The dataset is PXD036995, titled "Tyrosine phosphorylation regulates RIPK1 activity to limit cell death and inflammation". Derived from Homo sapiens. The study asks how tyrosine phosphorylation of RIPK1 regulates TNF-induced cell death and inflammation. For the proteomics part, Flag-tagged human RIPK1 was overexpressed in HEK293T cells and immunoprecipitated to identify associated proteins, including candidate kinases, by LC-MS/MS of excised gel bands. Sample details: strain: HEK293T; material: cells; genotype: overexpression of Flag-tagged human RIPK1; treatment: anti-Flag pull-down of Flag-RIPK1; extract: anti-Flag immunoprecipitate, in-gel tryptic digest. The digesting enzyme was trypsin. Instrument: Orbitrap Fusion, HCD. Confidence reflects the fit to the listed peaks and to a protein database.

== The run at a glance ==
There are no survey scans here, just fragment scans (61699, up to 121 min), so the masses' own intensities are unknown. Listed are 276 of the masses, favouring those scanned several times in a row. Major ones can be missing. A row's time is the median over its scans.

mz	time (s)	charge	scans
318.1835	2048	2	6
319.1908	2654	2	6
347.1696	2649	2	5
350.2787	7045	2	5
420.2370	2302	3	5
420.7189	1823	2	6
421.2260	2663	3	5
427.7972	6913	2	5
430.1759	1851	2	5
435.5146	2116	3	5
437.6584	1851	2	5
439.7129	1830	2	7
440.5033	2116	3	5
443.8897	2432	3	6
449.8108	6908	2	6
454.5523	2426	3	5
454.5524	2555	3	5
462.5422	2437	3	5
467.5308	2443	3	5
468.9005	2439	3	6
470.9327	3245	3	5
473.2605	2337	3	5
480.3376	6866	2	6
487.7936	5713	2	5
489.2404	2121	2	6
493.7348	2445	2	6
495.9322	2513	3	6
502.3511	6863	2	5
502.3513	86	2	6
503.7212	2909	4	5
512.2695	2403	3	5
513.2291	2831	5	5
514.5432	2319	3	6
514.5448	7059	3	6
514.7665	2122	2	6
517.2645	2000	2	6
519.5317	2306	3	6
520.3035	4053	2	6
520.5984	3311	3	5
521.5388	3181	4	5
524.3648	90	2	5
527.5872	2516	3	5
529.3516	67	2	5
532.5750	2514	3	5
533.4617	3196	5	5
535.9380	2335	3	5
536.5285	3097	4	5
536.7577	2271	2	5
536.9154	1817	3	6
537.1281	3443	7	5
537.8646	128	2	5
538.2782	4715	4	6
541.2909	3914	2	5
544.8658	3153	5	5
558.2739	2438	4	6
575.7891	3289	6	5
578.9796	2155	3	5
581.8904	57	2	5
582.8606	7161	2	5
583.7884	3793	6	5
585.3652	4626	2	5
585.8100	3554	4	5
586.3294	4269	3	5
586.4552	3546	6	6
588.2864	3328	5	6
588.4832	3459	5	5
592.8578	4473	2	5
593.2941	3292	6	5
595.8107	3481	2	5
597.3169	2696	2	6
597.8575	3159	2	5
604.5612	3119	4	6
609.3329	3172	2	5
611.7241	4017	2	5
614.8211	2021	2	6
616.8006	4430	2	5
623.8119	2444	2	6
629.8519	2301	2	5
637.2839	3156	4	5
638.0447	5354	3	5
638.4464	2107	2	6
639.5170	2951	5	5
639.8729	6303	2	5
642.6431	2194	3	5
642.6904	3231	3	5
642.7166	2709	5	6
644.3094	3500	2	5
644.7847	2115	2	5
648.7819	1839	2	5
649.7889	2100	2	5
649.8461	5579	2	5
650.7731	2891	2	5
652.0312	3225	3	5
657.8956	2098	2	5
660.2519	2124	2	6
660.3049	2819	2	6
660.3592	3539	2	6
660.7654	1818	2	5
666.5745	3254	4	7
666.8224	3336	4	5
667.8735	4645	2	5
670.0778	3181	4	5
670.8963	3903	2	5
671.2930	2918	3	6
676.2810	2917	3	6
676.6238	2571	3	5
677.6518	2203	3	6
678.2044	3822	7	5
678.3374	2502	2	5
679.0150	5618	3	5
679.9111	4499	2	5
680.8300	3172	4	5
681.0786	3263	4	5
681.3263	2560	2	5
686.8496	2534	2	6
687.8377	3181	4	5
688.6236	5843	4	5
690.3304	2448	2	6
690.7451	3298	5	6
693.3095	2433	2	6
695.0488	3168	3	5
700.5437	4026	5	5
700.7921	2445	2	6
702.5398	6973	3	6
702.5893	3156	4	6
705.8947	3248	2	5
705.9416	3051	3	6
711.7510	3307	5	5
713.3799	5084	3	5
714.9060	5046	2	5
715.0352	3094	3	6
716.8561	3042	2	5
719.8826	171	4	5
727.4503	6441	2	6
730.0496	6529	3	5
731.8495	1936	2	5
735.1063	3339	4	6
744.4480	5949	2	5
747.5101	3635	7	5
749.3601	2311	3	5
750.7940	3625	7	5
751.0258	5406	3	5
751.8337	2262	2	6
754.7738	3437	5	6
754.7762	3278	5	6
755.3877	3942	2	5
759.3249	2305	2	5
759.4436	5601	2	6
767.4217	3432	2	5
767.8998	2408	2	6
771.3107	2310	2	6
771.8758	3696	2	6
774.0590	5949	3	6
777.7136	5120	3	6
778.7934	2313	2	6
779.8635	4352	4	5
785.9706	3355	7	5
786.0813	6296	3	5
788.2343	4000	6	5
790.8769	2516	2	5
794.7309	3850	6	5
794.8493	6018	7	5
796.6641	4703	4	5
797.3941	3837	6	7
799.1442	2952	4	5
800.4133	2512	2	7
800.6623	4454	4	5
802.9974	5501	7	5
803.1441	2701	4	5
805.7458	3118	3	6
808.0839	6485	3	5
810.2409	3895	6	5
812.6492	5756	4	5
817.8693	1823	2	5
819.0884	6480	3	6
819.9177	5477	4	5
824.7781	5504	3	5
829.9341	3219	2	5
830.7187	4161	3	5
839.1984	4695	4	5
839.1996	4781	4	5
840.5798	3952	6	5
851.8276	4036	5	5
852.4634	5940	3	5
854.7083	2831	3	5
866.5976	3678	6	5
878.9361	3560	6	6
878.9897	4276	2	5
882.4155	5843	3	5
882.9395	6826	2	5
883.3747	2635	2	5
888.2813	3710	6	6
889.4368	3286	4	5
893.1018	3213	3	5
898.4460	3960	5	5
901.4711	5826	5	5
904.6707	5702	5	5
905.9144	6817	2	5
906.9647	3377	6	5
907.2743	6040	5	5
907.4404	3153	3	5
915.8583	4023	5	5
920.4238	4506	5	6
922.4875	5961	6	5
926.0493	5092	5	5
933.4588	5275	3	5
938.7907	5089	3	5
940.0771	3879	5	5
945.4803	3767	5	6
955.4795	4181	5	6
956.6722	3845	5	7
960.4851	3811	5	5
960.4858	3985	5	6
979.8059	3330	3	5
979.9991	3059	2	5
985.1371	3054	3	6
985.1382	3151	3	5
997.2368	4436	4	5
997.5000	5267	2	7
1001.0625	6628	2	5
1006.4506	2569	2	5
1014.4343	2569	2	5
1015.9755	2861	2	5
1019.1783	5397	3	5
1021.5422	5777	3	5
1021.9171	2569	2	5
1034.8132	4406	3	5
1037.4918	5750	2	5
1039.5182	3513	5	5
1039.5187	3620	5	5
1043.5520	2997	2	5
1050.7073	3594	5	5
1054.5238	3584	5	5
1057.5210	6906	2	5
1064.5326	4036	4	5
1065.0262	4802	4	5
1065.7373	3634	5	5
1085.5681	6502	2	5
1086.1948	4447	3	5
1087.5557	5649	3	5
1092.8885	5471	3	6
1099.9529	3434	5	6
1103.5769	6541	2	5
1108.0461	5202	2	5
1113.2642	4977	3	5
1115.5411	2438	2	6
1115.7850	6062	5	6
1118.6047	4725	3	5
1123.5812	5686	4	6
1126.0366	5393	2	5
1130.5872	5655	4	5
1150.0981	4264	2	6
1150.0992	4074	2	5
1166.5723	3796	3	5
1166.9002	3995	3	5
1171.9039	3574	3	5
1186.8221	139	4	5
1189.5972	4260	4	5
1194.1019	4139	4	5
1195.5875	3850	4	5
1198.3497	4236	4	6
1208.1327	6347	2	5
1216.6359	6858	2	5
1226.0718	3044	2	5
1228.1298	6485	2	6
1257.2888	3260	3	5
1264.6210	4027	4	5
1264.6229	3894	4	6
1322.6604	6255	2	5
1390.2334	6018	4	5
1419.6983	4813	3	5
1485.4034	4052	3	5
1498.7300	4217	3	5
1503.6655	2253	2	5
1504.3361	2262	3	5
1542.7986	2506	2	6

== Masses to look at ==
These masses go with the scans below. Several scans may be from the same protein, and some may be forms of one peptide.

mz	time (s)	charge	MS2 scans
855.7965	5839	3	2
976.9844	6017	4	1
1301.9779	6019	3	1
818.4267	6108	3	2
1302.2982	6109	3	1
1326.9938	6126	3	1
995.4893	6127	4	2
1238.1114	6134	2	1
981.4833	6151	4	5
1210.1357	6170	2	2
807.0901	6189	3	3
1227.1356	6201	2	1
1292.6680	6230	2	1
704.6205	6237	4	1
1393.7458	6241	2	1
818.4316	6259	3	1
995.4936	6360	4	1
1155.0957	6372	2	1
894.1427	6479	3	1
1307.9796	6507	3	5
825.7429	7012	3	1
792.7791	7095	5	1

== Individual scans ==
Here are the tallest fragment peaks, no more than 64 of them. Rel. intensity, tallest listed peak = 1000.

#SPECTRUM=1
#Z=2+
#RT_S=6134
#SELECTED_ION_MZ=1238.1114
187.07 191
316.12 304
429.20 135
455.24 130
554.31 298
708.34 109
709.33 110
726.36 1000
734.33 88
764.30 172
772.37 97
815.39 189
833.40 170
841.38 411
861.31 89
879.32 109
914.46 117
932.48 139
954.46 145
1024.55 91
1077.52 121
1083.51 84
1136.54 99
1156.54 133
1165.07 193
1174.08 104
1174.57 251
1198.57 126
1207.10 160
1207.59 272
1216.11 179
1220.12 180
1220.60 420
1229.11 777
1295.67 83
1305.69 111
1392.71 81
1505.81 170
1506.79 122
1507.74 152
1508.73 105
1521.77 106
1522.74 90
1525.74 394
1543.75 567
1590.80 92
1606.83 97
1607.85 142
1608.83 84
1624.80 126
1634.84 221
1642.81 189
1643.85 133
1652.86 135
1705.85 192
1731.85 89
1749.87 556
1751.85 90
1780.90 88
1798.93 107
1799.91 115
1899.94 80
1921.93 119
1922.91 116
Best match: no confident match

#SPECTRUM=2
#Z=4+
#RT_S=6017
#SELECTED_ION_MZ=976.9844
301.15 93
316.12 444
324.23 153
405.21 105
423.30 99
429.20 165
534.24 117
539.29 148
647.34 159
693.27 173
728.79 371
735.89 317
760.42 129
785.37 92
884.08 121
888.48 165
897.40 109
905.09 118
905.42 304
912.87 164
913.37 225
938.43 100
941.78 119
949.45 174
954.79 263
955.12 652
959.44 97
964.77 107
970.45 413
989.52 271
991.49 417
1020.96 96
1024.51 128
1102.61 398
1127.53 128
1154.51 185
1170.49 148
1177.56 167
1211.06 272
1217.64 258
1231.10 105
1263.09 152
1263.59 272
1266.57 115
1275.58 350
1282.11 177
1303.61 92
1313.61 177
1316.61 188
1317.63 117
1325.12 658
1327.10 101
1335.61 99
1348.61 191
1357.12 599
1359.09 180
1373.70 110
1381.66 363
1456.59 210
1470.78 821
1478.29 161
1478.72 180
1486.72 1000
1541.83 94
Best match: none found

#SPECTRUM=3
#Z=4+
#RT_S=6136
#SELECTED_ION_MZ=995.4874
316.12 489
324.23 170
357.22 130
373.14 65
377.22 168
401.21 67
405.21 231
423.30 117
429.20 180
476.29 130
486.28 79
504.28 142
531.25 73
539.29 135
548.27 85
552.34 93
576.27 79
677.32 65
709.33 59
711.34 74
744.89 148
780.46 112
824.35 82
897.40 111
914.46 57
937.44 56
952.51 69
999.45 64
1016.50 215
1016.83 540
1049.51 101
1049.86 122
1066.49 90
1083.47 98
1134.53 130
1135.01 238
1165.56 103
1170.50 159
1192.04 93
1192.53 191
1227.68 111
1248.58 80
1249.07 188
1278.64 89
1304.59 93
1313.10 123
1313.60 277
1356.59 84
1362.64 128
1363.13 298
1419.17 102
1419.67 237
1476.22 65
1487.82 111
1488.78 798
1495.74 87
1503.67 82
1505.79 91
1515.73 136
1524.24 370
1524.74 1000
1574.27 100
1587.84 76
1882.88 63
Best match: GEELFTGVVPILVELDGDVNGHK(cam)FSVSGEGEGDATYGK
How sure: 40%
Other possibilities: GEELFTGVVPILVELDGDVNGH(cam)KFSVSGEGEGDATYGK (confidence 30%)
Protein: Green fluorescent protein (GFP, P42212, Aequorea victoria), if the peptide is right
Marked peaks (top candidate): 316.12 (b3); 324.23 (int(PIL)); 357.22 (int(TGVV)); 373.14 (int(GEGE)); 401.21 (a4); 405.21 (int(FTGV)); 423.30 (int(VPIL)); 429.20 (b4); 539.29 (y5); 548.27 (a5); 552.34 (int(PILVE)); 576.27 (b5); 677.32 (b6); 711.34 (y7); 897.40 (y9); 914.46 (b9-H2O); 1016.50 (y29 3+); 1016.83 (y29 3+ M+1); 1049.51 (y30 3+); 1083.47 (y11); 1134.53 (y22 2+); 1170.50 (y12); 1192.04 (y23 2+); 1248.58 (y24 2+); 1249.07 (y24 2+ M+1); 1304.59 (y25-NH3 2+); 1313.10 (y25 2+); 1313.60 (y25 2+ M+1); 1356.59 (y14); 1362.64 (y26 2+); 1363.13 (y26 2+ M+1); 1419.17 (y27 2+); 1419.67 (y27 2+ M+1); 1503.67 (y15); 1515.73 (y29-NH3 2+); 1524.24 (y29 2+); 1524.74 (y29 2+ M+1); 1882.88 (y18)

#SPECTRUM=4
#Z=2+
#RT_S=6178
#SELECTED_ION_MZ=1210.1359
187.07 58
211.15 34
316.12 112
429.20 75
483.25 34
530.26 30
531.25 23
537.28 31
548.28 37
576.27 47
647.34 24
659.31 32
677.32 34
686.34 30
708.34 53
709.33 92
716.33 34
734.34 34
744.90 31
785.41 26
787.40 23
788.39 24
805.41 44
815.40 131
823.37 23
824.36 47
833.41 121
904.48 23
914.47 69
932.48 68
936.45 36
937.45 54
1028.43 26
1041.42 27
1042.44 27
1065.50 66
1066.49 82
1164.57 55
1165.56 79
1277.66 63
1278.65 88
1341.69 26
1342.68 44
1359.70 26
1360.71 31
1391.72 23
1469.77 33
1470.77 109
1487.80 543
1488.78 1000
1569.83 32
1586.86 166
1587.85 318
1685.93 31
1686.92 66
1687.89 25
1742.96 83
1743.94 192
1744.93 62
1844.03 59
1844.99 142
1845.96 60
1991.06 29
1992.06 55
Best match: GEELFTGVVPILVELDGD(-h2o)VNGHK
How sure: 70%
Other possibilities: GEELFTGVVPILVELD(-h2o)GDVNGHK (confidence 15%)
Protein: Green fluorescent protein (GFP, P42212, Aequorea victoria)
Marked peaks (top candidate): 187.07 (b2); 211.15 (int(PI)); 316.12 (b3); 429.20 (b4); 537.28 (y5-NH3); 548.28 (a5); 576.27 (b5); 659.31 (b6-H2O); 677.32 (b6); 708.34 (y7); 716.33 (b7-H2O); 734.34 (b7); 785.41 (y15-NH3 2+); 805.41 (a8); 815.40 (b8-H2O); 823.37 (y8); 833.41 (b8); 904.48 (a9); 914.47 (b9-H2O); 932.48 (b9); 936.45 (y9); 1065.50 (y10); 1164.57 (y11); 1277.66 (y12); 1469.77 (y14-H2O); 1470.77 (y14-NH3); 1487.80 (y14); 1569.83 (y15-NH3); 1586.86 (y15); 1587.85 (y15 M+1); 1685.93 (y16); 1742.96 (y17); 1844.03 (y18); 1991.06 (y19); 1992.06 (y19 M+1)

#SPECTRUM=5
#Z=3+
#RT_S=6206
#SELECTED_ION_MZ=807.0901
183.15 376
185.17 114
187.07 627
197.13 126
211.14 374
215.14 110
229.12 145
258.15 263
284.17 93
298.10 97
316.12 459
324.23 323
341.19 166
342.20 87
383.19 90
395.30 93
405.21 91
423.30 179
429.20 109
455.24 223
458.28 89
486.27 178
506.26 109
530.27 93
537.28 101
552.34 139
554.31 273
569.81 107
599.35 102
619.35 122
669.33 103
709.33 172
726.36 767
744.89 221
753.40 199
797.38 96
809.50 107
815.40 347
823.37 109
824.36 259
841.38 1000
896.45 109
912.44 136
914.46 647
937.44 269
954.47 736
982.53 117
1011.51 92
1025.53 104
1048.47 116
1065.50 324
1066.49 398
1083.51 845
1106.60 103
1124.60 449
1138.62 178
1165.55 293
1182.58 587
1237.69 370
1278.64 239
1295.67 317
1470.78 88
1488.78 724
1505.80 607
Best match: GEELFT(-h2o)GVVPILVELDGDVNGHK
How sure: 85%
Protein: Green fluorescent protein (GFP, P42212, Aequorea victoria)
Marked peaks: 183.15 (int(PI-CO)); 187.07 (b2); 197.13 (int(VP)); 211.14 (int(PI)); 229.12 (int(VE)); 284.17 (y2); 298.10 (b3-H2O); 316.12 (b3); 324.23 (int(PIL)); 341.19 (y3); 342.20 (int(LVE)); 423.30 (int(VPIL)); 429.20 (b4); 455.24 (y4); 537.28 (y5-NH3); 552.34 (int(PILVE)); 554.31 (y5); 669.33 (y6); 709.33 (y7-NH3); 726.36 (y7); 744.89 (y14-NH3 2+); 753.40 (y14 2+); 797.38 (b8-H2O); 815.40 (b8); 823.37 (y8-H2O); 824.36 (y8-NH3); 841.38 (y8); 896.45 (b9-H2O); 914.46 (b9); 937.44 (y9-NH3); 954.47 (y9); 1011.51 (b10); 1065.50 (y10-H2O); 1066.49 (y10-NH3); 1083.51 (y10); 1106.60 (b11-H2O); 1124.60 (b11); 1165.55 (y11-NH3); 1182.58 (y11); 1237.69 (b12); 1278.64 (y12-NH3); 1295.67 (y12); 1488.78 (y14-NH3); 1505.80 (y14)

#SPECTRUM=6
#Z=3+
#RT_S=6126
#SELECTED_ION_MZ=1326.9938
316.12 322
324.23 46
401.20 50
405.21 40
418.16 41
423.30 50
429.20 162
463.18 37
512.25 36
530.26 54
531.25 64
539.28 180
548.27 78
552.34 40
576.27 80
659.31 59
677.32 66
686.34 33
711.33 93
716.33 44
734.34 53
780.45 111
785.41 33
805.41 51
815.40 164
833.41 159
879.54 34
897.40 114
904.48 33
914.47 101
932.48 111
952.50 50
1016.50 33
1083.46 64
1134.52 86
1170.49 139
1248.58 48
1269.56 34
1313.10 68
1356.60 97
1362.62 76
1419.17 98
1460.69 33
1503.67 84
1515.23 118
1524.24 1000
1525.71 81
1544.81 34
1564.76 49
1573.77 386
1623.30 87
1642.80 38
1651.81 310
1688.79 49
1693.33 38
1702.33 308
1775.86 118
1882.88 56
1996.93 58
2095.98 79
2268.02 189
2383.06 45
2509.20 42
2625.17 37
Best match: GEELFTGVVPILVELDGDVNGHK(cam)FSVSGEGEGDATYGK
How sure: 65%
Other possibilities: GEELFTGVVPILVELDGDVNGH(cam)KFSVSGEGEGDATYGK (confidence 10%)
Protein: Green fluorescent protein (GFP, P42212, Aequorea victoria), if the peptide is right
Marked peaks (top candidate): 316.12 (b3); 324.23 (int(PIL)); 401.20 (a4); 405.21 (int(FTGV)); 423.30 (int(VPIL)); 429.20 (b4); 539.28 (y5); 548.27 (a5); 552.34 (int(PILVE)); 576.27 (b5); 659.31 (b6-H2O); 677.32 (b6); 711.33 (y7); 716.33 (b7-H2O); 734.34 (b7); 805.41 (a8); 815.40 (b8-H2O); 833.41 (b8); 897.40 (y9); 904.48 (a9); 914.47 (b9-H2O); 932.48 (b9); 1083.46 (y11); 1134.52 (y22 2+); 1170.49 (y12); 1248.58 (y24 2+); 1269.56 (y13); 1313.10 (y25 2+); 1356.60 (y14); 1362.62 (y26 2+); 1419.17 (y27 2+); 1503.67 (y15); 1515.23 (y29-H2O 2+); 1524.24 (y29 2+); 1564.76 (y30-H2O 2+); 1573.77 (y30 2+); 1623.30 (y31 2+); 1642.80 (y32-H2O 2+); 1651.81 (y32 2+); 1688.79 (y16); 1693.33 (y33-H2O 2+); 1702.33 (y33 2+); 1775.86 (y34 2+); 1882.88 (y18); 1996.93 (y19); 2095.98 (y20); 2268.02 (y22); 2383.06 (y23); 2625.17 (y25)

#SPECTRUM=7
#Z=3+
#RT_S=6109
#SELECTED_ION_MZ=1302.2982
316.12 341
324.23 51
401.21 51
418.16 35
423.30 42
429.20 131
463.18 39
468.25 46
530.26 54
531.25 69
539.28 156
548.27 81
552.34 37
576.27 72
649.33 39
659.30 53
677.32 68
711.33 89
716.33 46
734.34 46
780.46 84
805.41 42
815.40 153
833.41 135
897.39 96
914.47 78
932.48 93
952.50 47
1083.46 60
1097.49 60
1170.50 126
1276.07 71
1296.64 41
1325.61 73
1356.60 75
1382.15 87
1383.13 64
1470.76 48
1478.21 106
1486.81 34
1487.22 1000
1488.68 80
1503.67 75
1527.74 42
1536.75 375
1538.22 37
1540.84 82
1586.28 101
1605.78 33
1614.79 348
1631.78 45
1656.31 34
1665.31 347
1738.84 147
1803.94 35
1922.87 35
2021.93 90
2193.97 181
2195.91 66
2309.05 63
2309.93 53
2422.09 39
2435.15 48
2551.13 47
Best match: GEELFTGVVPILVELDGDVN(-nh3)GHKFSVSGEGEGDATYGK
How sure: 70%
Protein: Green fluorescent protein (GFP, P42212, Aequorea victoria), if the peptide is right
Marked peaks: 316.12 (b3); 324.23 (int(PIL)); 401.21 (a4); 423.30 (int(VPIL)); 429.20 (b4); 468.25 (y4); 539.28 (y5); 548.27 (a5); 552.34 (int(PILVE)); 576.27 (b5); 649.33 (a6); 659.30 (b6-H2O); 677.32 (b6); 711.33 (y7); 716.33 (b7-H2O); 734.34 (b7); 805.41 (a8); 815.40 (b8-H2O); 833.41 (b8); 897.39 (y9); 914.47 (b9-H2O); 932.48 (b9); 1083.46 (y11); 1097.49 (y22 2+); 1170.50 (y12); 1276.07 (y25 2+); 1296.64 (precursor-NH3 3+); 1325.61 (y26 2+); 1356.60 (y14); 1382.15 (y27 2+); 1478.21 (y29-H2O 2+); 1487.22 (y29 2+); 1503.67 (y15); 1527.74 (y30-H2O 2+); 1536.75 (y30 2+); 1586.28 (y31 2+); 1605.78 (y32-H2O 2+); 1614.79 (y32 2+); 1656.31 (y33-H2O 2+); 1665.31 (y33 2+); 1738.84 (y34 2+); 1922.87 (y19); 2021.93 (y20); 2193.97 (y22); 2422.09 (y24); 2551.13 (y25)

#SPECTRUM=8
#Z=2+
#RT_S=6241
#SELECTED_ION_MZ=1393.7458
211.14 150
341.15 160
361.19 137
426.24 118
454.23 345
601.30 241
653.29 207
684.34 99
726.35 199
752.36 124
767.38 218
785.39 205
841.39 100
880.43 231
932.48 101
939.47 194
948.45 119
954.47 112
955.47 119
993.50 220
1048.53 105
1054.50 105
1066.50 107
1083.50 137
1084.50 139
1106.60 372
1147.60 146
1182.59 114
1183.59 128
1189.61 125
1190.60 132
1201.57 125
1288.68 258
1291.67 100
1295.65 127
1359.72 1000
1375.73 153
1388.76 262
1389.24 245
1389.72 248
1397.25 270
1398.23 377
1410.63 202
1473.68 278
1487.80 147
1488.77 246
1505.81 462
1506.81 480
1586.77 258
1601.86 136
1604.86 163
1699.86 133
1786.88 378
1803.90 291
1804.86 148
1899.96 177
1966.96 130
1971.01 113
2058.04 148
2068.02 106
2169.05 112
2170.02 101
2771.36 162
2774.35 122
Best match: MSKGEELFTGVVPILVELDGDVNGHK isolated at M+3
How sure: 90%
Protein: Green fluorescent protein (GFP, P42212, Aequorea victoria)
Marked peaks: 726.35 (y7); 841.39 (y8); 954.47 (y9); 955.47 (y9 M+1); 1083.50 (y10); 1084.50 (y10 M+1); 1182.59 (y11); 1183.59 (y11 M+1); 1190.60 (y22 2+); 1295.65 (y12); 1487.80 (y14-H2O); 1488.77 (b14); 1505.81 (y14); 1506.81 (y14 M+1); 1601.86 (b15); 1604.86 (y15); 2058.04 (b19)

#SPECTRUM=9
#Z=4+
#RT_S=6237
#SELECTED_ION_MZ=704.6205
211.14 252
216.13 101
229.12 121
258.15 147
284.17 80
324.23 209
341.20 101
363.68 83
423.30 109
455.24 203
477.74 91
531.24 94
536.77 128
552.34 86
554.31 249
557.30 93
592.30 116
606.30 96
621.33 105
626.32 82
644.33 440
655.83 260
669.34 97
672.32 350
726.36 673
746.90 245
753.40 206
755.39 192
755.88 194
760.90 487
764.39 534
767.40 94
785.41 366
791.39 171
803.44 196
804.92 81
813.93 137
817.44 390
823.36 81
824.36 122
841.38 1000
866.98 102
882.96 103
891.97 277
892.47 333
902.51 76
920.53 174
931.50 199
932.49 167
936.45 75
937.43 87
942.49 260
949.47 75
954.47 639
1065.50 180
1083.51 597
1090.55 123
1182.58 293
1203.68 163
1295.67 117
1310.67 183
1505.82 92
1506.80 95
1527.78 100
Relative to scan 5, the neutral mass is about 396.20 Da heavier. Recurring here: scan 5's y7, y8, y9, y10, y11, y12, y14 and y14 2+.
Best match: M(diox)SKGEELFTGVVPILVELDGDVNGHK
How sure: 75%
Protein: Green fluorescent protein (GFP, P42212, Aequorea victoria), if the peptide is right
Marked peaks: 211.14 (int(PI)); 216.13 (int(SK)); 229.12 (int(VE)); 258.15 (int(TGV)); 284.17 (y2); 324.23 (int(PIL)); 341.20 (y3); 363.68 (y7 2+); 423.30 (int(VPIL)); 455.24 (y4); 477.74 (y9 2+); 552.34 (int(PILVE)); 554.31 (y5); 621.33 (y18 3+); 669.34 (y6); 726.36 (y7); 753.40 (y14 2+); 817.44 (b15 2+); 823.36 (y8-H2O); 824.36 (y8-NH3); 841.38 (y8); 866.98 (b16 2+); 931.50 (b17 2+); 936.45 (y9-H2O); 937.43 (y9-NH3); 954.47 (y9); 1065.50 (y10-H2O); 1083.51 (y10); 1182.58 (y11); 1295.67 (y12); 1505.82 (y14)

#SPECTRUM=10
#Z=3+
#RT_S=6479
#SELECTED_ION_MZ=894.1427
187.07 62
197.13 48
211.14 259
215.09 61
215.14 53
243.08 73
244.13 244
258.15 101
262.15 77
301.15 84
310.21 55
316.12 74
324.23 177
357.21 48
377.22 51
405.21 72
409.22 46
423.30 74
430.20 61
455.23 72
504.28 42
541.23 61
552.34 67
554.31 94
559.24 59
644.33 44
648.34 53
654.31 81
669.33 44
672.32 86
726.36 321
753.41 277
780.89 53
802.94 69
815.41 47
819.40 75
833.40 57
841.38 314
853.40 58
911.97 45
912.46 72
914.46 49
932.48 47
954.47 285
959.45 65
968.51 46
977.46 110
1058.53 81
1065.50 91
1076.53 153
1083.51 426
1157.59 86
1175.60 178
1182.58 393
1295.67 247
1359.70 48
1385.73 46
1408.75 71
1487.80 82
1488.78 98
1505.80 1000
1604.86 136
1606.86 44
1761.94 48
Against scan 5, this peptide measures about 261.16 Da heavier. The peaks in common include that scan's y7, y8, y9, y10, y11, y12, y14 and y14 2+. Shifted by that mass: that scan's b8 to 1076.53 (b10 here), b9 to 1175.60 (b11 here).
Best match: (fo)-SKGEELFTGVVPILVELDGDVNGHK
How sure: 60%
Other possibilities: SK(fo)GEELFTGVVPILVELDGDVNGHK (confidence 20%); S(fo)KGEELFTGVVPILVELDGDVNGHK (confidence 10%)
Protein: Green fluorescent protein (GFP, P42212, Aequorea victoria)
Marked peaks (top candidate): 187.07 (int(GE)); 197.13 (int(VP)); 211.14 (int(PI)); 244.13 (b2); 258.15 (int(TGV)); 301.15 (b3); 310.21 (int(VPI)); 316.12 (int(GEE)); 324.23 (int(PIL)); 357.21 (int(TGVV)); 405.21 (int(FTGV)); 423.30 (int(VPIL)); 430.20 (b4); 455.23 (y4); 541.23 (b5-H2O); 552.34 (int(PILVE)); 554.31 (y5); 559.24 (b5); 644.33 (a6); 648.34 (y12 2+); 654.31 (b6-H2O); 669.33 (y6); 672.32 (b6); 726.36 (y7); 753.41 (y14 2+); 802.94 (y15 2+); 841.38 (y8); 954.47 (y9); 959.45 (b9-H2O); 977.46 (b9); 1058.53 (b10-H2O); 1065.50 (y10-H2O); 1076.53 (b10); 1083.51 (y10); 1157.59 (b11-H2O); 1175.60 (b11); 1182.58 (y11); 1295.67 (y12); 1385.73 (b13); 1408.75 (y13); 1487.80 (y14-H2O); 1488.78 (y14-NH3); 1505.80 (y14); 1604.86 (y15)

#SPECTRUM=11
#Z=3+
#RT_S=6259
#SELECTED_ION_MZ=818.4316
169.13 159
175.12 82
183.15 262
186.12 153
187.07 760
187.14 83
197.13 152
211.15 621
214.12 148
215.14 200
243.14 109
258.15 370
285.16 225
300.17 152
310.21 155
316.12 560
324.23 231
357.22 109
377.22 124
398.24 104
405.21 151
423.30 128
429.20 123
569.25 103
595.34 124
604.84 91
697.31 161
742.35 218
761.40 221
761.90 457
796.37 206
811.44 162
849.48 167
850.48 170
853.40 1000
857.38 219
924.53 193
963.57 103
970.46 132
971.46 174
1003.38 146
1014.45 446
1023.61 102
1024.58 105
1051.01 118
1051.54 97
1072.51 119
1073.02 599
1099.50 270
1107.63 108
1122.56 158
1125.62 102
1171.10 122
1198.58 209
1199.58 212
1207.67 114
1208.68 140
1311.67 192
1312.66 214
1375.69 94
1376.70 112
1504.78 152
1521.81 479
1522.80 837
Against scan 5, this peptide measures about 34.02 Da heavier. Recurring here: scan 5's b2, b3 and b4.
Best match: GEELFTGVVPILVELDGDVNGH(ox)K
How sure: 75%
Protein: Green fluorescent protein (GFP, P42212, Aequorea victoria), if the peptide is right
Marked peaks: 187.07 (b2); 258.15 (int(TGV)); 300.17 (y2); 310.21 (int(VPI)); 316.12 (b3); 324.23 (int(PIL)); 357.22 (int(TGVV)); 405.21 (int(FTGV)); 423.30 (int(VPIL)); 429.20 (b4); 742.35 (y7); 761.40 (y14 2+); 857.38 (y8); 970.46 (y9); 1099.50 (y10); 1198.58 (y11); 1199.58 (y11 M+1); 1311.67 (y12); 1312.66 (y12 M+1); 1504.78 (y14-NH3); 1521.81 (y14); 1522.80 (y14 M+1)

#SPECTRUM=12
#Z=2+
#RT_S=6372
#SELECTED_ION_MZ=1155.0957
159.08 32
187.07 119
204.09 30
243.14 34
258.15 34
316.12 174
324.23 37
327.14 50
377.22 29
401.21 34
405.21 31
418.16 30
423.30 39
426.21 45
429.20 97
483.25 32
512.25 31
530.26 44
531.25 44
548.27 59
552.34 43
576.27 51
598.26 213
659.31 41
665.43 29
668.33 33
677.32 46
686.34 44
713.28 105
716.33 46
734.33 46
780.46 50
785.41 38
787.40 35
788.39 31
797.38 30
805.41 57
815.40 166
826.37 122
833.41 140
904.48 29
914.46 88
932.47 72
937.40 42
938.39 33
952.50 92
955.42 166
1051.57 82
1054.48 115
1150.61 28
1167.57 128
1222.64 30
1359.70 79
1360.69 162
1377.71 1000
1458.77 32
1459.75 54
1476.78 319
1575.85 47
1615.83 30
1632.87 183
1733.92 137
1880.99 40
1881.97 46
Compared with scan 5, this peptide measures about 110.07 Da lighter. The peaks in common include scan 5's b2, b3 and b4.
Best match: GEELFTGVVPILVELDGDVNGH
How sure: 99%
Protein: Green fluorescent protein (GFP, P42212, Aequorea victoria)
Marked peaks: 159.08 (a2); 187.07 (b2); 243.14 (int(EL)); 258.15 (int(TGV)); 316.12 (b3); 324.23 (int(PIL)); 327.14 (y3); 401.21 (a4); 405.21 (int(FTGV)); 423.30 (int(VPIL)); 426.21 (y4); 429.20 (b4); 548.27 (a5); 552.34 (int(PILVE)); 576.27 (b5); 598.26 (y6); 659.31 (b6-H2O); 665.43 (int(PILVEL)); 677.32 (b6); 713.28 (y7); 716.33 (b7-H2O); 734.33 (b7); 805.41 (a8); 815.40 (b8-H2O); 826.37 (y8); 833.41 (b8); 904.48 (a9); 914.46 (b9-H2O); 932.47 (b9); 937.40 (y9-H2O); 938.39 (y9-NH3); 955.42 (y9); 1054.48 (y10); 1167.57 (y11); 1359.70 (y13-H2O); 1360.69 (y13-NH3); 1377.71 (y13); 1458.77 (y14-H2O); 1459.75 (y14-NH3); 1476.78 (y14); 1575.85 (y15); 1615.83 (y16-NH3); 1632.87 (y16); 1733.92 (y17); 1880.99 (y18)

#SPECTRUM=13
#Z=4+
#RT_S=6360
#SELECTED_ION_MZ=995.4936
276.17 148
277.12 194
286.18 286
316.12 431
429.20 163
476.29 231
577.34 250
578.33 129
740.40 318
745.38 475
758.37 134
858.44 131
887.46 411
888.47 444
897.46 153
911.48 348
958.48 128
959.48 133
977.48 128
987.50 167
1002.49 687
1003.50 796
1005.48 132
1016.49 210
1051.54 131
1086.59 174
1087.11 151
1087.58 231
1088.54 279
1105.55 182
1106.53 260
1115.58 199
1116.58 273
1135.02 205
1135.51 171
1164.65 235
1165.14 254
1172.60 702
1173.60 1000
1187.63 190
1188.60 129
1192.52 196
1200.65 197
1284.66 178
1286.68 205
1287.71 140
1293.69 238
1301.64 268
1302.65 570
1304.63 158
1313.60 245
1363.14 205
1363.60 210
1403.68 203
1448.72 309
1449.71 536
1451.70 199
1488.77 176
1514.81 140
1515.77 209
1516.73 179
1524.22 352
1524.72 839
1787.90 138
Best match: none found

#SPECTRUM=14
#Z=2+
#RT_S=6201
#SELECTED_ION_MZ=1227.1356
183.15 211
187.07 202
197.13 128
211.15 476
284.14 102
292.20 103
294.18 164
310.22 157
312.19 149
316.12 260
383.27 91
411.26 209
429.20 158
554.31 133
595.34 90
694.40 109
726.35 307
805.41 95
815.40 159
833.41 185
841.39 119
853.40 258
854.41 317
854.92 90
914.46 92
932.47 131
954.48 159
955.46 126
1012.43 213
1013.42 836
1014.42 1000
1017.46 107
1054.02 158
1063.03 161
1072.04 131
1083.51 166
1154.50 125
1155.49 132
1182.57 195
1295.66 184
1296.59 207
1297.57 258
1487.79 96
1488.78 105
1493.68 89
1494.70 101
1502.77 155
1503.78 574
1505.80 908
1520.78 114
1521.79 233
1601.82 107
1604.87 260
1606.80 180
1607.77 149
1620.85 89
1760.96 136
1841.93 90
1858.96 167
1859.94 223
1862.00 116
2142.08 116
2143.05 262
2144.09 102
Against scan 5, the neutral mass is about 34.01 Da heavier. Recurring here: scan 5's b4, y5, y7, y8, y9, y10, y11 and y12.
Best match: GEELFTGVVP(ox)ILVELDGDVNGHK
How sure: 70%
Protein: Green fluorescent protein (GFP, P42212, Aequorea victoria), if the peptide is right
Marked peaks: 187.07 (b2); 312.19 (int(VVP(ox))); 316.12 (b3); 429.20 (b4); 554.31 (y5); 726.35 (y7); 805.41 (a8); 815.40 (b8-H2O); 833.41 (b8); 841.39 (y8); 914.46 (b9-H2O); 932.47 (b9); 954.48 (y9); 1083.51 (y10); 1182.57 (y11); 1295.66 (y12); 1503.78 (y14-H2O); 1521.79 (y14); 1620.85 (y15)

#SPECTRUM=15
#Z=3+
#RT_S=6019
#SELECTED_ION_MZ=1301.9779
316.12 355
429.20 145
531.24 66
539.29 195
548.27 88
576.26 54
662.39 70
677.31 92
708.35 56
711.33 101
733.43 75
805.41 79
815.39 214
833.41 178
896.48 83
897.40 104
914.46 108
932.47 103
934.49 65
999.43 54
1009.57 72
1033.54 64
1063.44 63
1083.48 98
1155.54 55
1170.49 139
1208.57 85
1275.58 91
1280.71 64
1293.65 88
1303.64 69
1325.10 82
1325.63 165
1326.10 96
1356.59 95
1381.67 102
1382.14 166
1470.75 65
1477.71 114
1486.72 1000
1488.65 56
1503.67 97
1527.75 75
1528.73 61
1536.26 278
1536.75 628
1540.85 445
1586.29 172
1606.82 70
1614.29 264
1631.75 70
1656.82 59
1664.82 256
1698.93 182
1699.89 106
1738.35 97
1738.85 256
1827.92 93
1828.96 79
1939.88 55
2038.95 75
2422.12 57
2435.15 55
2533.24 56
Best match: GEELFTGVVPILVELD(-h2o)GDVNGHKFSVSGEGEGDATYGK
How sure: 35%
Other possibilities: GEELFTGVVPILVELDGD(-h2o)VNGHKFSVSGEGEGDATYGK (confidence 35%); GEELFTGVVPILVE(-h2o)LDGDVNGHKFSVSGEGEGDATYGK (confidence 20%)
Protein: Green fluorescent protein (GFP, P42212, Aequorea victoria)
Marked peaks (top candidate): 316.12 (b3); 429.20 (b4); 539.29 (y5); 548.27 (a5); 576.26 (b5); 677.31 (b6); 711.33 (y7); 805.41 (a8); 815.39 (b8-H2O); 833.41 (b8); 897.40 (y9); 914.46 (b9-H2O); 932.47 (b9); 1083.48 (y11); 1170.49 (y12); 1275.58 (y25 2+); 1325.10 (y26 2+); 1356.59 (y14); 1381.67 (y27 2+); 1477.71 (y29-H2O 2+); 1486.72 (y29 2+); 1503.67 (y15); 1527.75 (y30-NH3 2+); 1536.26 (y30 2+); 1536.75 (y30 2+ M+1); 1614.29 (y32 2+); 1631.75 (y16); 1664.82 (y33 2+); 1738.35 (y34 2+); 1738.85 (y34 2+ M+1); 1939.88 (y19); 2038.95 (y20)

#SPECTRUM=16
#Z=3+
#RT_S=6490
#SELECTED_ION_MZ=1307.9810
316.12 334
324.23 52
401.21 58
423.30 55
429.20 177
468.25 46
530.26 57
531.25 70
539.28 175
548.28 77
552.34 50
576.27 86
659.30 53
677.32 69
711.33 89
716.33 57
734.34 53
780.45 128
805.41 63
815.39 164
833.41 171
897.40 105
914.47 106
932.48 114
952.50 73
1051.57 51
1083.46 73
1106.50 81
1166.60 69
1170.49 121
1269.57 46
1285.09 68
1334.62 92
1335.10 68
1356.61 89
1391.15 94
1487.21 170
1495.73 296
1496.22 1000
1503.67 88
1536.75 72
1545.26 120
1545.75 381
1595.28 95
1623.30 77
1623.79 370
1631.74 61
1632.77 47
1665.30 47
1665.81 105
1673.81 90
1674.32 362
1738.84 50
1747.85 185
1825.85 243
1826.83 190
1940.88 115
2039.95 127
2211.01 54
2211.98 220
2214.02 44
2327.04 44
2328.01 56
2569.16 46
Relative to scan 12, the neutral mass is about 1612.74 Da heavier. Recurring here: scan 12's b3, b4, b5, b6, b7, b8 and b9. Moved by the same mass: scan 12's y6 to 2211.01 (y22 here).
Best match: GEELFTGVVPILVELDGDVNGHKFSVSGEGEGDATYGK
How sure: 99%
Protein: Green fluorescent protein (GFP, P42212, Aequorea victoria)
Marked peaks: 316.12 (b3); 324.23 (int(PIL)); 401.21 (a4); 423.30 (int(VPIL)); 429.20 (b4); 468.25 (y4); 539.28 (y5); 548.28 (a5); 552.34 (int(PILVE)); 576.27 (b5); 659.30 (b6-H2O); 677.32 (b6); 711.33 (y7); 716.33 (b7-H2O); 734.34 (b7); 805.41 (a8); 815.39 (b8-H2O); 833.41 (b8); 897.40 (y9); 914.47 (b9-H2O); 932.48 (b9); 1083.46 (y11); 1170.49 (y12); 1269.57 (y13); 1356.61 (y14); 1487.21 (y29-NH3 2+); 1495.73 (y29 2+); 1503.67 (y15); 1536.75 (y30-NH3 2+); 1545.26 (y30 2+); 1545.75 (y30 2+ M+1); 1623.30 (y32 2+); 1665.30 (y33-NH3 2+); 1665.81 (y33-NH3 2+ M+1); 1738.84 (y34-NH3 2+); 1825.85 (y18); 2211.01 (y22)

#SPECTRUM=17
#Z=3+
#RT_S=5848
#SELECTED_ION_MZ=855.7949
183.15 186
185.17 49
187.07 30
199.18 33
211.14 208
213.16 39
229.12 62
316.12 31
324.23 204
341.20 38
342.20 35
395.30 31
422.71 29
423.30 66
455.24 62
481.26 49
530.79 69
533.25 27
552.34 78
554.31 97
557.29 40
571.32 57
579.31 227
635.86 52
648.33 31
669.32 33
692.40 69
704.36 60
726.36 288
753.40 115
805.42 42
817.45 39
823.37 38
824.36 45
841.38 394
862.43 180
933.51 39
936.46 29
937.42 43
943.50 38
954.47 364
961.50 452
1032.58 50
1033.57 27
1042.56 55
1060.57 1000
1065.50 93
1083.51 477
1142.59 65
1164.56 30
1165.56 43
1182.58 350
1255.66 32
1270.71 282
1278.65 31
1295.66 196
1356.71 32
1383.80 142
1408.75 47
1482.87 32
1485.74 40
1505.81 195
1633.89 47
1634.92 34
Relative to scan 5, this peptide measures about 146.11 Da heavier. Recurring here: that scan's y7, y8, y9, y10, y11, y12, y14 and y14 2+. Shifted by that mass: that scan's b8 to 961.50 (b9 here), b9 to 1060.57 (b10 here), b11 to 1270.71 (b12 here), b12 to 1383.80 (b13 here).
Best match: KGEELFTGVVPILVELDGDVNGHK
How sure: 99%
Protein: Green fluorescent protein (GFP, P42212, Aequorea victoria)
Marked peaks: 183.15 (int(PI-CO)); 185.17 (int(LV-CO)); 187.07 (int(GE)); 211.14 (int(PI)); 213.16 (int(LV)); 229.12 (int(VE)); 316.12 (int(GEE)); 324.23 (int(PIL)); 341.20 (y3); 342.20 (int(LVE)); 422.71 (b8-H2O 2+); 423.30 (int(VPIL)); 455.24 (y4); 481.26 (b9 2+); 530.79 (b10 2+); 533.25 (y10-H2O 2+); 552.34 (int(PILVE)); 554.31 (y5); 557.29 (b5); 579.31 (b11 2+); 635.86 (b12 2+); 648.33 (y12 2+); 692.40 (b13 2+); 704.36 (b6); 726.36 (y7); 753.40 (y14 2+); 805.42 (b7); 823.37 (y8-H2O); 824.36 (y8-NH3); 841.38 (y8); 862.43 (b8); 933.51 (a9); 936.46 (y9-H2O); 943.50 (b9-H2O); 954.47 (y9); 961.50 (b9); 1042.56 (b10-H2O); 1060.57 (b10); 1065.50 (y10-H2O); 1083.51 (y10); 1164.56 (y11-H2O); 1165.56 (y11-NH3); 1182.58 (y11); 1270.71 (b12); 1295.66 (y12); 1383.80 (b13); 1408.75 (y13); 1482.87 (b14); 1505.81 (y14)

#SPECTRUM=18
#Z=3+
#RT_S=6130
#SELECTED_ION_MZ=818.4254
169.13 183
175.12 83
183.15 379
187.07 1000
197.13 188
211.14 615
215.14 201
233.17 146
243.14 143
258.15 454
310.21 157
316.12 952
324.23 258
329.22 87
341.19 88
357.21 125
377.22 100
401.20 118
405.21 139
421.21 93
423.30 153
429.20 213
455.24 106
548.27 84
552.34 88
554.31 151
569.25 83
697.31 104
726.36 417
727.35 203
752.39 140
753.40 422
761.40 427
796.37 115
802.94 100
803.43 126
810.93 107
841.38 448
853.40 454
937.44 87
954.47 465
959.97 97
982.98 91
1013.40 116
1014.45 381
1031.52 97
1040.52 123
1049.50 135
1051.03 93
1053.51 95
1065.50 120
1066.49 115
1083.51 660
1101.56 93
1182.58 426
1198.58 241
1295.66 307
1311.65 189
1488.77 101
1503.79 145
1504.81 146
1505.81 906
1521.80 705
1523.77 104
Compared with scan 5, this peptide measures about 34.01 Da heavier. Shared peaks include that scan's y4, y5, y7, y8, y9, y10, y11 and y12.
Best match: GEELFTGVVP(ox)ILVELDGDVNGHK
How sure: 65%
Protein: Green fluorescent protein (GFP, P42212, Aequorea victoria), if the peptide is right
Marked peaks: 187.07 (b2); 215.14 (int(EL-CO)); 243.14 (int(EL)); 258.15 (int(TGV)); 316.12 (b3); 341.19 (y3); 357.21 (int(TGVV)); 401.20 (a4); 405.21 (int(FTGV)); 429.20 (b4); 455.24 (y4); 554.31 (y5); 726.36 (y7); 752.39 (y14-H2O 2+); 761.40 (y14 2+); 810.93 (y15 2+); 841.38 (y8); 937.44 (y9-NH3); 954.47 (y9); 1065.50 (y10-H2O); 1066.49 (y10-NH3); 1083.51 (y10); 1182.58 (y11); 1295.66 (y12); 1503.79 (y14-H2O); 1521.80 (y14)

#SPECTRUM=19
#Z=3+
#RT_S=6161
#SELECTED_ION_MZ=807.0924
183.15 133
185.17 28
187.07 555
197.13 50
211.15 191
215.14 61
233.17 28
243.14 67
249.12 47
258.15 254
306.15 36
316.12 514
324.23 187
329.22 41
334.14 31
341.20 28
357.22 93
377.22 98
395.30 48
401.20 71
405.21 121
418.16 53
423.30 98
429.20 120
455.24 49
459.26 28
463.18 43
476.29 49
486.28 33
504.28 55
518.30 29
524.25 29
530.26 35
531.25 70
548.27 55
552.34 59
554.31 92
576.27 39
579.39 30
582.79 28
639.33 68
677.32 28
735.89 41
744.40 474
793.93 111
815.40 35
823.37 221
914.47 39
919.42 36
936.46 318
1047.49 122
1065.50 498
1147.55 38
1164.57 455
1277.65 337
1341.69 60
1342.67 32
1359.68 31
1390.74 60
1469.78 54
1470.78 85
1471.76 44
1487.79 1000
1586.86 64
Best match: GEELFTGVVPILVELD(-h2o)GDVNGHK
How sure: 45%
Other possibilities: GEELFTGVVPILVELDGD(-h2o)VNGHK (confidence 45%)
Protein: Green fluorescent protein (GFP, P42212, Aequorea victoria)
Marked peaks (top candidate): 183.15 (int(PI-CO)); 187.07 (b2); 197.13 (int(VP)); 211.15 (int(PI)); 215.14 (int(EL-CO)); 243.14 (int(EL)); 249.12 (int(FT)); 258.15 (int(TGV)); 306.15 (int(FTG)); 316.12 (b3); 324.23 (int(PIL)); 341.20 (y3); 357.22 (int(TGVV)); 401.20 (a4); 405.21 (int(FTGV)); 423.30 (int(VPIL)); 429.20 (b4); 455.24 (y4); 524.25 (y10-H2O 2+); 548.27 (a5); 552.34 (int(PILVE)); 554.31 (y5); 576.27 (b5); 582.79 (y11 2+); 639.33 (y12 2+); 677.32 (b6); 735.89 (y14-NH3 2+); 744.40 (y14 2+); 793.93 (y15 2+); 815.40 (b8-H2O); 823.37 (y8); 914.47 (b9-H2O); 936.46 (y9); 1047.49 (y10-H2O); 1065.50 (y10); 1147.55 (y11-NH3); 1164.57 (y11); 1277.65 (y12); 1390.74 (y13); 1469.78 (y14-H2O); 1470.78 (y14-NH3); 1487.79 (y14); 1586.86 (y15)

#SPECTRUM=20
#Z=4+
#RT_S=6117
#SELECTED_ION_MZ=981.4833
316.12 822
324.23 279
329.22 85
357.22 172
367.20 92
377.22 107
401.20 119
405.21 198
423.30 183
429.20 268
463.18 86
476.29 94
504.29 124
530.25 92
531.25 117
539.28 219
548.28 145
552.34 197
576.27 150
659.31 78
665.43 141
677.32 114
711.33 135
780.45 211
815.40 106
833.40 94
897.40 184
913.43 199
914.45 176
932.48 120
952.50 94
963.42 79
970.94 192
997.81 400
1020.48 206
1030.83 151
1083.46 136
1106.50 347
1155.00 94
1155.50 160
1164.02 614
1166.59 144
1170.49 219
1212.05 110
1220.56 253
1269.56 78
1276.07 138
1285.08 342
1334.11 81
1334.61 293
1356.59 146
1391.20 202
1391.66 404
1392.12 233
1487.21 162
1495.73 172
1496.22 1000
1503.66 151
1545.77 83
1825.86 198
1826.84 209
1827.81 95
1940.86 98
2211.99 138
Compared with scan 16, this peptide measures about 0.98 Da heavier. Shared peaks include scan 16's y7, y9, y11, y12, y13, y14, y15 and y18. Shifted by that mass, divided by the ion's charge: that scan's y22 to 2211.99, y29 2+ to 1496.22, y30 2+ to 1545.77.
Best match: GEELFTGVVPILVELDGDVN(deam)GHKFSVSGEGEGDATYGK
How sure: 98%
Protein: Green fluorescent protein (GFP, P42212, Aequorea victoria)
Marked peaks: 316.12 (b3); 324.23 (int(PIL)); 357.22 (int(TGVV)); 367.20 (y3); 401.20 (a4); 405.21 (int(FTGV)); 423.30 (int(VPIL)); 429.20 (b4); 539.28 (y5); 548.28 (a5); 552.34 (int(PILVE)); 576.27 (b5); 659.31 (b6-H2O); 665.43 (int(PILVEL)); 677.32 (b6); 711.33 (y7); 815.40 (b8-H2O); 833.40 (b8); 897.40 (y9); 913.43 (y18 2+); 932.48 (b9); 970.94 (y19 2+); 997.81 (y29 3+); 1020.48 (y20 2+); 1030.83 (y30 3+); 1083.46 (y11); 1106.50 (y22 2+); 1155.00 (y23-H2O 2+); 1155.50 (y23-NH3 2+); 1164.02 (y23 2+); 1170.49 (y12); 1212.05 (y24-NH3 2+); 1220.56 (y24 2+); 1269.56 (y13); 1276.07 (y25-H2O 2+); 1285.08 (y25 2+); 1334.61 (y26 2+); 1356.59 (y14); 1487.21 (y29-H2O 2+); 1496.22 (y29 2+); 1503.66 (y15); 1545.77 (y30 2+); 1825.86 (y18); 1940.86 (y19); 2211.99 (y22)

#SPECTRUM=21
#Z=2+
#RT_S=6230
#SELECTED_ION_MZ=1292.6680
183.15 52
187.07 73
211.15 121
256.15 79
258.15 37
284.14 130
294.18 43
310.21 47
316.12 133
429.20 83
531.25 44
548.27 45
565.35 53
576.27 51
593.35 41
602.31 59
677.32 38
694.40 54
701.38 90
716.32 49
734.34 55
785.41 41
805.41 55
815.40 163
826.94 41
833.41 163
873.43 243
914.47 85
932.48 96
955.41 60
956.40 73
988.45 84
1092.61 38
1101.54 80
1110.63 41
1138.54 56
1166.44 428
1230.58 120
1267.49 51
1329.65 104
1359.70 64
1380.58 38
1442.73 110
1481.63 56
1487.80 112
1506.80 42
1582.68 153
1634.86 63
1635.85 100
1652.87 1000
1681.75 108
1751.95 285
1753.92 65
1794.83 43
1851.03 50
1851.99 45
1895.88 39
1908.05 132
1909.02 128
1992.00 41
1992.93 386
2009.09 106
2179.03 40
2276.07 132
Against scan 12, the neutral mass is about 275.14 Da heavier. The peaks in common include scan 12's b2, b3, b4, b5, b6, b7, b8 and b9. Shifted by that mass: that scan's y6 to 873.43 (y8 here), y8 to 1101.54 (y10 here), y9 to 1230.58 (y11 here), y10 to 1329.65 (y12 here), y11 to 1442.73 (y13 here).
Best match: GEELFTGVVPILVELDGDVNGHKF
How sure: 99%
Protein: Green fluorescent protein (GFP, P42212, Aequorea victoria)
Marked peaks: 183.15 (int(PI-CO)); 187.07 (b2); 211.15 (int(PI)); 258.15 (int(TGV)); 294.18 (y2); 310.21 (int(VPI)); 316.12 (b3); 429.20 (b4); 548.27 (a5); 576.27 (b5); 602.31 (y5); 677.32 (b6); 701.38 (y6); 716.32 (b7-H2O); 734.34 (b7); 805.41 (a8); 815.40 (b8-H2O); 826.94 (y15 2+); 833.41 (b8); 873.43 (y8); 914.47 (b9-H2O); 932.48 (b9); 988.45 (y9); 1101.54 (y10); 1230.58 (y11); 1329.65 (y12); 1442.73 (y13); 1634.86 (y15-H2O); 1635.85 (y15-NH3); 1652.87 (y15); 1751.95 (y16); 1908.05 (y18); 2009.09 (y19)

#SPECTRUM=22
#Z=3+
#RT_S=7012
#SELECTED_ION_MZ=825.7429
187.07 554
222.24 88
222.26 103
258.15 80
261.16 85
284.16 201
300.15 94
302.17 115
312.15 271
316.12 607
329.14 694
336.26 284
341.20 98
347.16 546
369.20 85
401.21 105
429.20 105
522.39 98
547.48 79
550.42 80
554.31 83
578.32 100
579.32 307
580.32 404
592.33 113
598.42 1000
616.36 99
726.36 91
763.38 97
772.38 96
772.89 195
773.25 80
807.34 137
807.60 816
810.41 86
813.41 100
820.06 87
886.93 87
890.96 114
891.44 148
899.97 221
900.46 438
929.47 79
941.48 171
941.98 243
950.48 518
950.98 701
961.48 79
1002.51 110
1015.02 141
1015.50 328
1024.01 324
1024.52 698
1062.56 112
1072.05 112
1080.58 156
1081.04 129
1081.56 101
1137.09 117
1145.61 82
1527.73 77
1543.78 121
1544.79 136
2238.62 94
Best match: GEELFTGVVPILVELDGDVNGHK plus a potassium ion in place of a proton (+37.956 Da), site not determined
How sure: 40%
Protein: Green fluorescent protein (GFP, P42212, Aequorea victoria), if the peptide is right
Marked peaks: 187.07 (b2); 258.15 (int(TGV)); 316.12 (b3); 341.20 (y3); 401.21 (a4); 429.20 (b4); 554.31 (y5); 726.36 (y7); 763.38 (y14-H2O 2+); 772.38 (y14 2+); 813.41 (y15-NH3 2+); 820.06 (precursor-NH3 3+); 890.96 (y17-H2O 2+); 891.44 (y17-NH3 2+); 899.97 (y17 2+); 941.48 (y18-H2O 2+); 941.98 (y18-NH3 2+); 950.48 (y18 2+); 950.98 (y18 2+ M+1); 1015.02 (y19-H2O 2+); 1015.50 (y19-NH3 2+); 1024.01 (y19 2+); 1024.52 (y19 2+ M+1); 1072.05 (y20-NH3 2+); 1080.58 (y20 2+); 1543.78 (y14); 1544.79 (y14 M+1)

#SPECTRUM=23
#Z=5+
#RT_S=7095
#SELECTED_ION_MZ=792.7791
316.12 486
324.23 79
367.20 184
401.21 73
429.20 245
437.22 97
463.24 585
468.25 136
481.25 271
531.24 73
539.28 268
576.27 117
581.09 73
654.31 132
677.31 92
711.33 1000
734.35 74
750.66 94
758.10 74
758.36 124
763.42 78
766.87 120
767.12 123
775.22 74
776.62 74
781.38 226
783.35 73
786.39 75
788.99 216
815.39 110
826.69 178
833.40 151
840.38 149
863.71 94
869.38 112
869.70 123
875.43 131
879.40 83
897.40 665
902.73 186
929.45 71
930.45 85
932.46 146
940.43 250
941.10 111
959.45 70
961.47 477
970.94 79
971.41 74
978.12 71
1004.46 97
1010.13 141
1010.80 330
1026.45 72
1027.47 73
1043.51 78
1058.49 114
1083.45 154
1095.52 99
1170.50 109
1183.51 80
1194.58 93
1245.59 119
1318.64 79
Best match: GEELFTGVVPILVELDGDVNGHKFSVSGEGEGDATYGK with a calcium ion in place of two protons (+37.947 Da) (unlocalised)
How sure: 40%
Protein: Green fluorescent protein (GFP, P42212, Aequorea victoria), if the peptide is right
Marked peaks: 316.12 (b3); 324.23 (int(PIL)); 367.20 (y3); 401.21 (a4); 429.20 (b4); 468.25 (y4); 539.28 (y5); 576.27 (b5); 654.31 (y6); 677.31 (b6); 711.33 (y7); 781.38 (y37 5+); 815.39 (b8-H2O); 833.40 (b8); 840.38 (y8); 869.38 (y25 3+); 879.40 (y9-H2O); 897.40 (y9); 932.46 (b9); 1010.13 (y29 3+); 1026.45 (y10); 1083.45 (y11); 1170.50 (y12)

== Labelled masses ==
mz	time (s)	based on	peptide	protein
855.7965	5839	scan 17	KGEELFTGVVPILVELDGDVNGHK	GFP
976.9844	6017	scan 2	unknown	-
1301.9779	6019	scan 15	GEELFTGVVPILVELD(-h2o)GDVNGHKFSVSGEGEGDATYGK (site uncertain)	GFP
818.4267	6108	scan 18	GEELFTGVVP(ox)ILVELDGDVNGHK (uncertain)	GFP, if the peptide is right
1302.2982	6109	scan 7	GEELFTGVVPILVELDGDVN(-nh3)GHKFSVSGEGEGDATYGK (uncertain)	GFP, if the peptide is right
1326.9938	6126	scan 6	GEELFTGVVPILVELDGDVNGHK(cam)FSVSGEGEGDATYGK (uncertain)	GFP, if the peptide is right
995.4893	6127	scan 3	GEELFTGVVPILVELDGDVNGHK(cam)FSVSGEGEGDATYGK (only a guess)	GFP, if the peptide is right
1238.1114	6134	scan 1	unknown	-
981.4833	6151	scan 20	GEELFTGVVPILVELDGDVN(deam)GHKFSVSGEGEGDATYGK	GFP
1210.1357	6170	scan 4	GEELFTGVVPILVELDGD(-h2o)VNGHK (site uncertain)	GFP
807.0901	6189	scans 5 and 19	GEELFT(-h2o)GVVPILVELDGDVNGHK	GFP
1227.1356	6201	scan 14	GEELFTGVVP(ox)ILVELDGDVNGHK (uncertain)	GFP, if the peptide is right
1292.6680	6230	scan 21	GEELFTGVVPILVELDGDVNGHKF	GFP
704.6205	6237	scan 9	M(diox)SKGEELFTGVVPILVELDGDVNGHK (uncertain)	GFP, if the peptide is right
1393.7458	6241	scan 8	MSKGEELFTGVVPILVELDGDVNGHK isolated at M+3	GFP
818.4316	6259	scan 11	GEELFTGVVPILVELDGDVNGH(ox)K (uncertain)	GFP, if the peptide is right
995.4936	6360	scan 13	unknown	-
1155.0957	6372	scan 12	GEELFTGVVPILVELDGDVNGH	GFP
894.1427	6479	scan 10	(fo)-SKGEELFTGVVPILVELDGDVNGHK (site uncertain)	GFP
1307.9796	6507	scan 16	GEELFTGVVPILVELDGDVNGHKFSVSGEGEGDATYGK	GFP
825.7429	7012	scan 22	GEELFTGVVPILVELDGDVNGHK plus a potassium ion in place of a proton (+37.956 Da), site not determined (only a guess)	GFP, if the peptide is right
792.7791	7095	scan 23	GEELFTGVVPILVELDGDVNGHKFSVSGEGEGDATYGK with a calcium ion in place of two protons (+37.947 Da); the site is not settled (only a guess)	GFP, if the peptide is right

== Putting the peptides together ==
- Scans 4, 5, 8, 10, 12, 15, 16, 17, 19, 20 and 21: 7 peptides of Green fluorescent protein (GFP, P42212, Aequorea victoria). These scans cover residues 1-41 of its 238 residues. Scans 3, 6, 7, 9, 11, 14, 18, 22 and 23 may belong here too.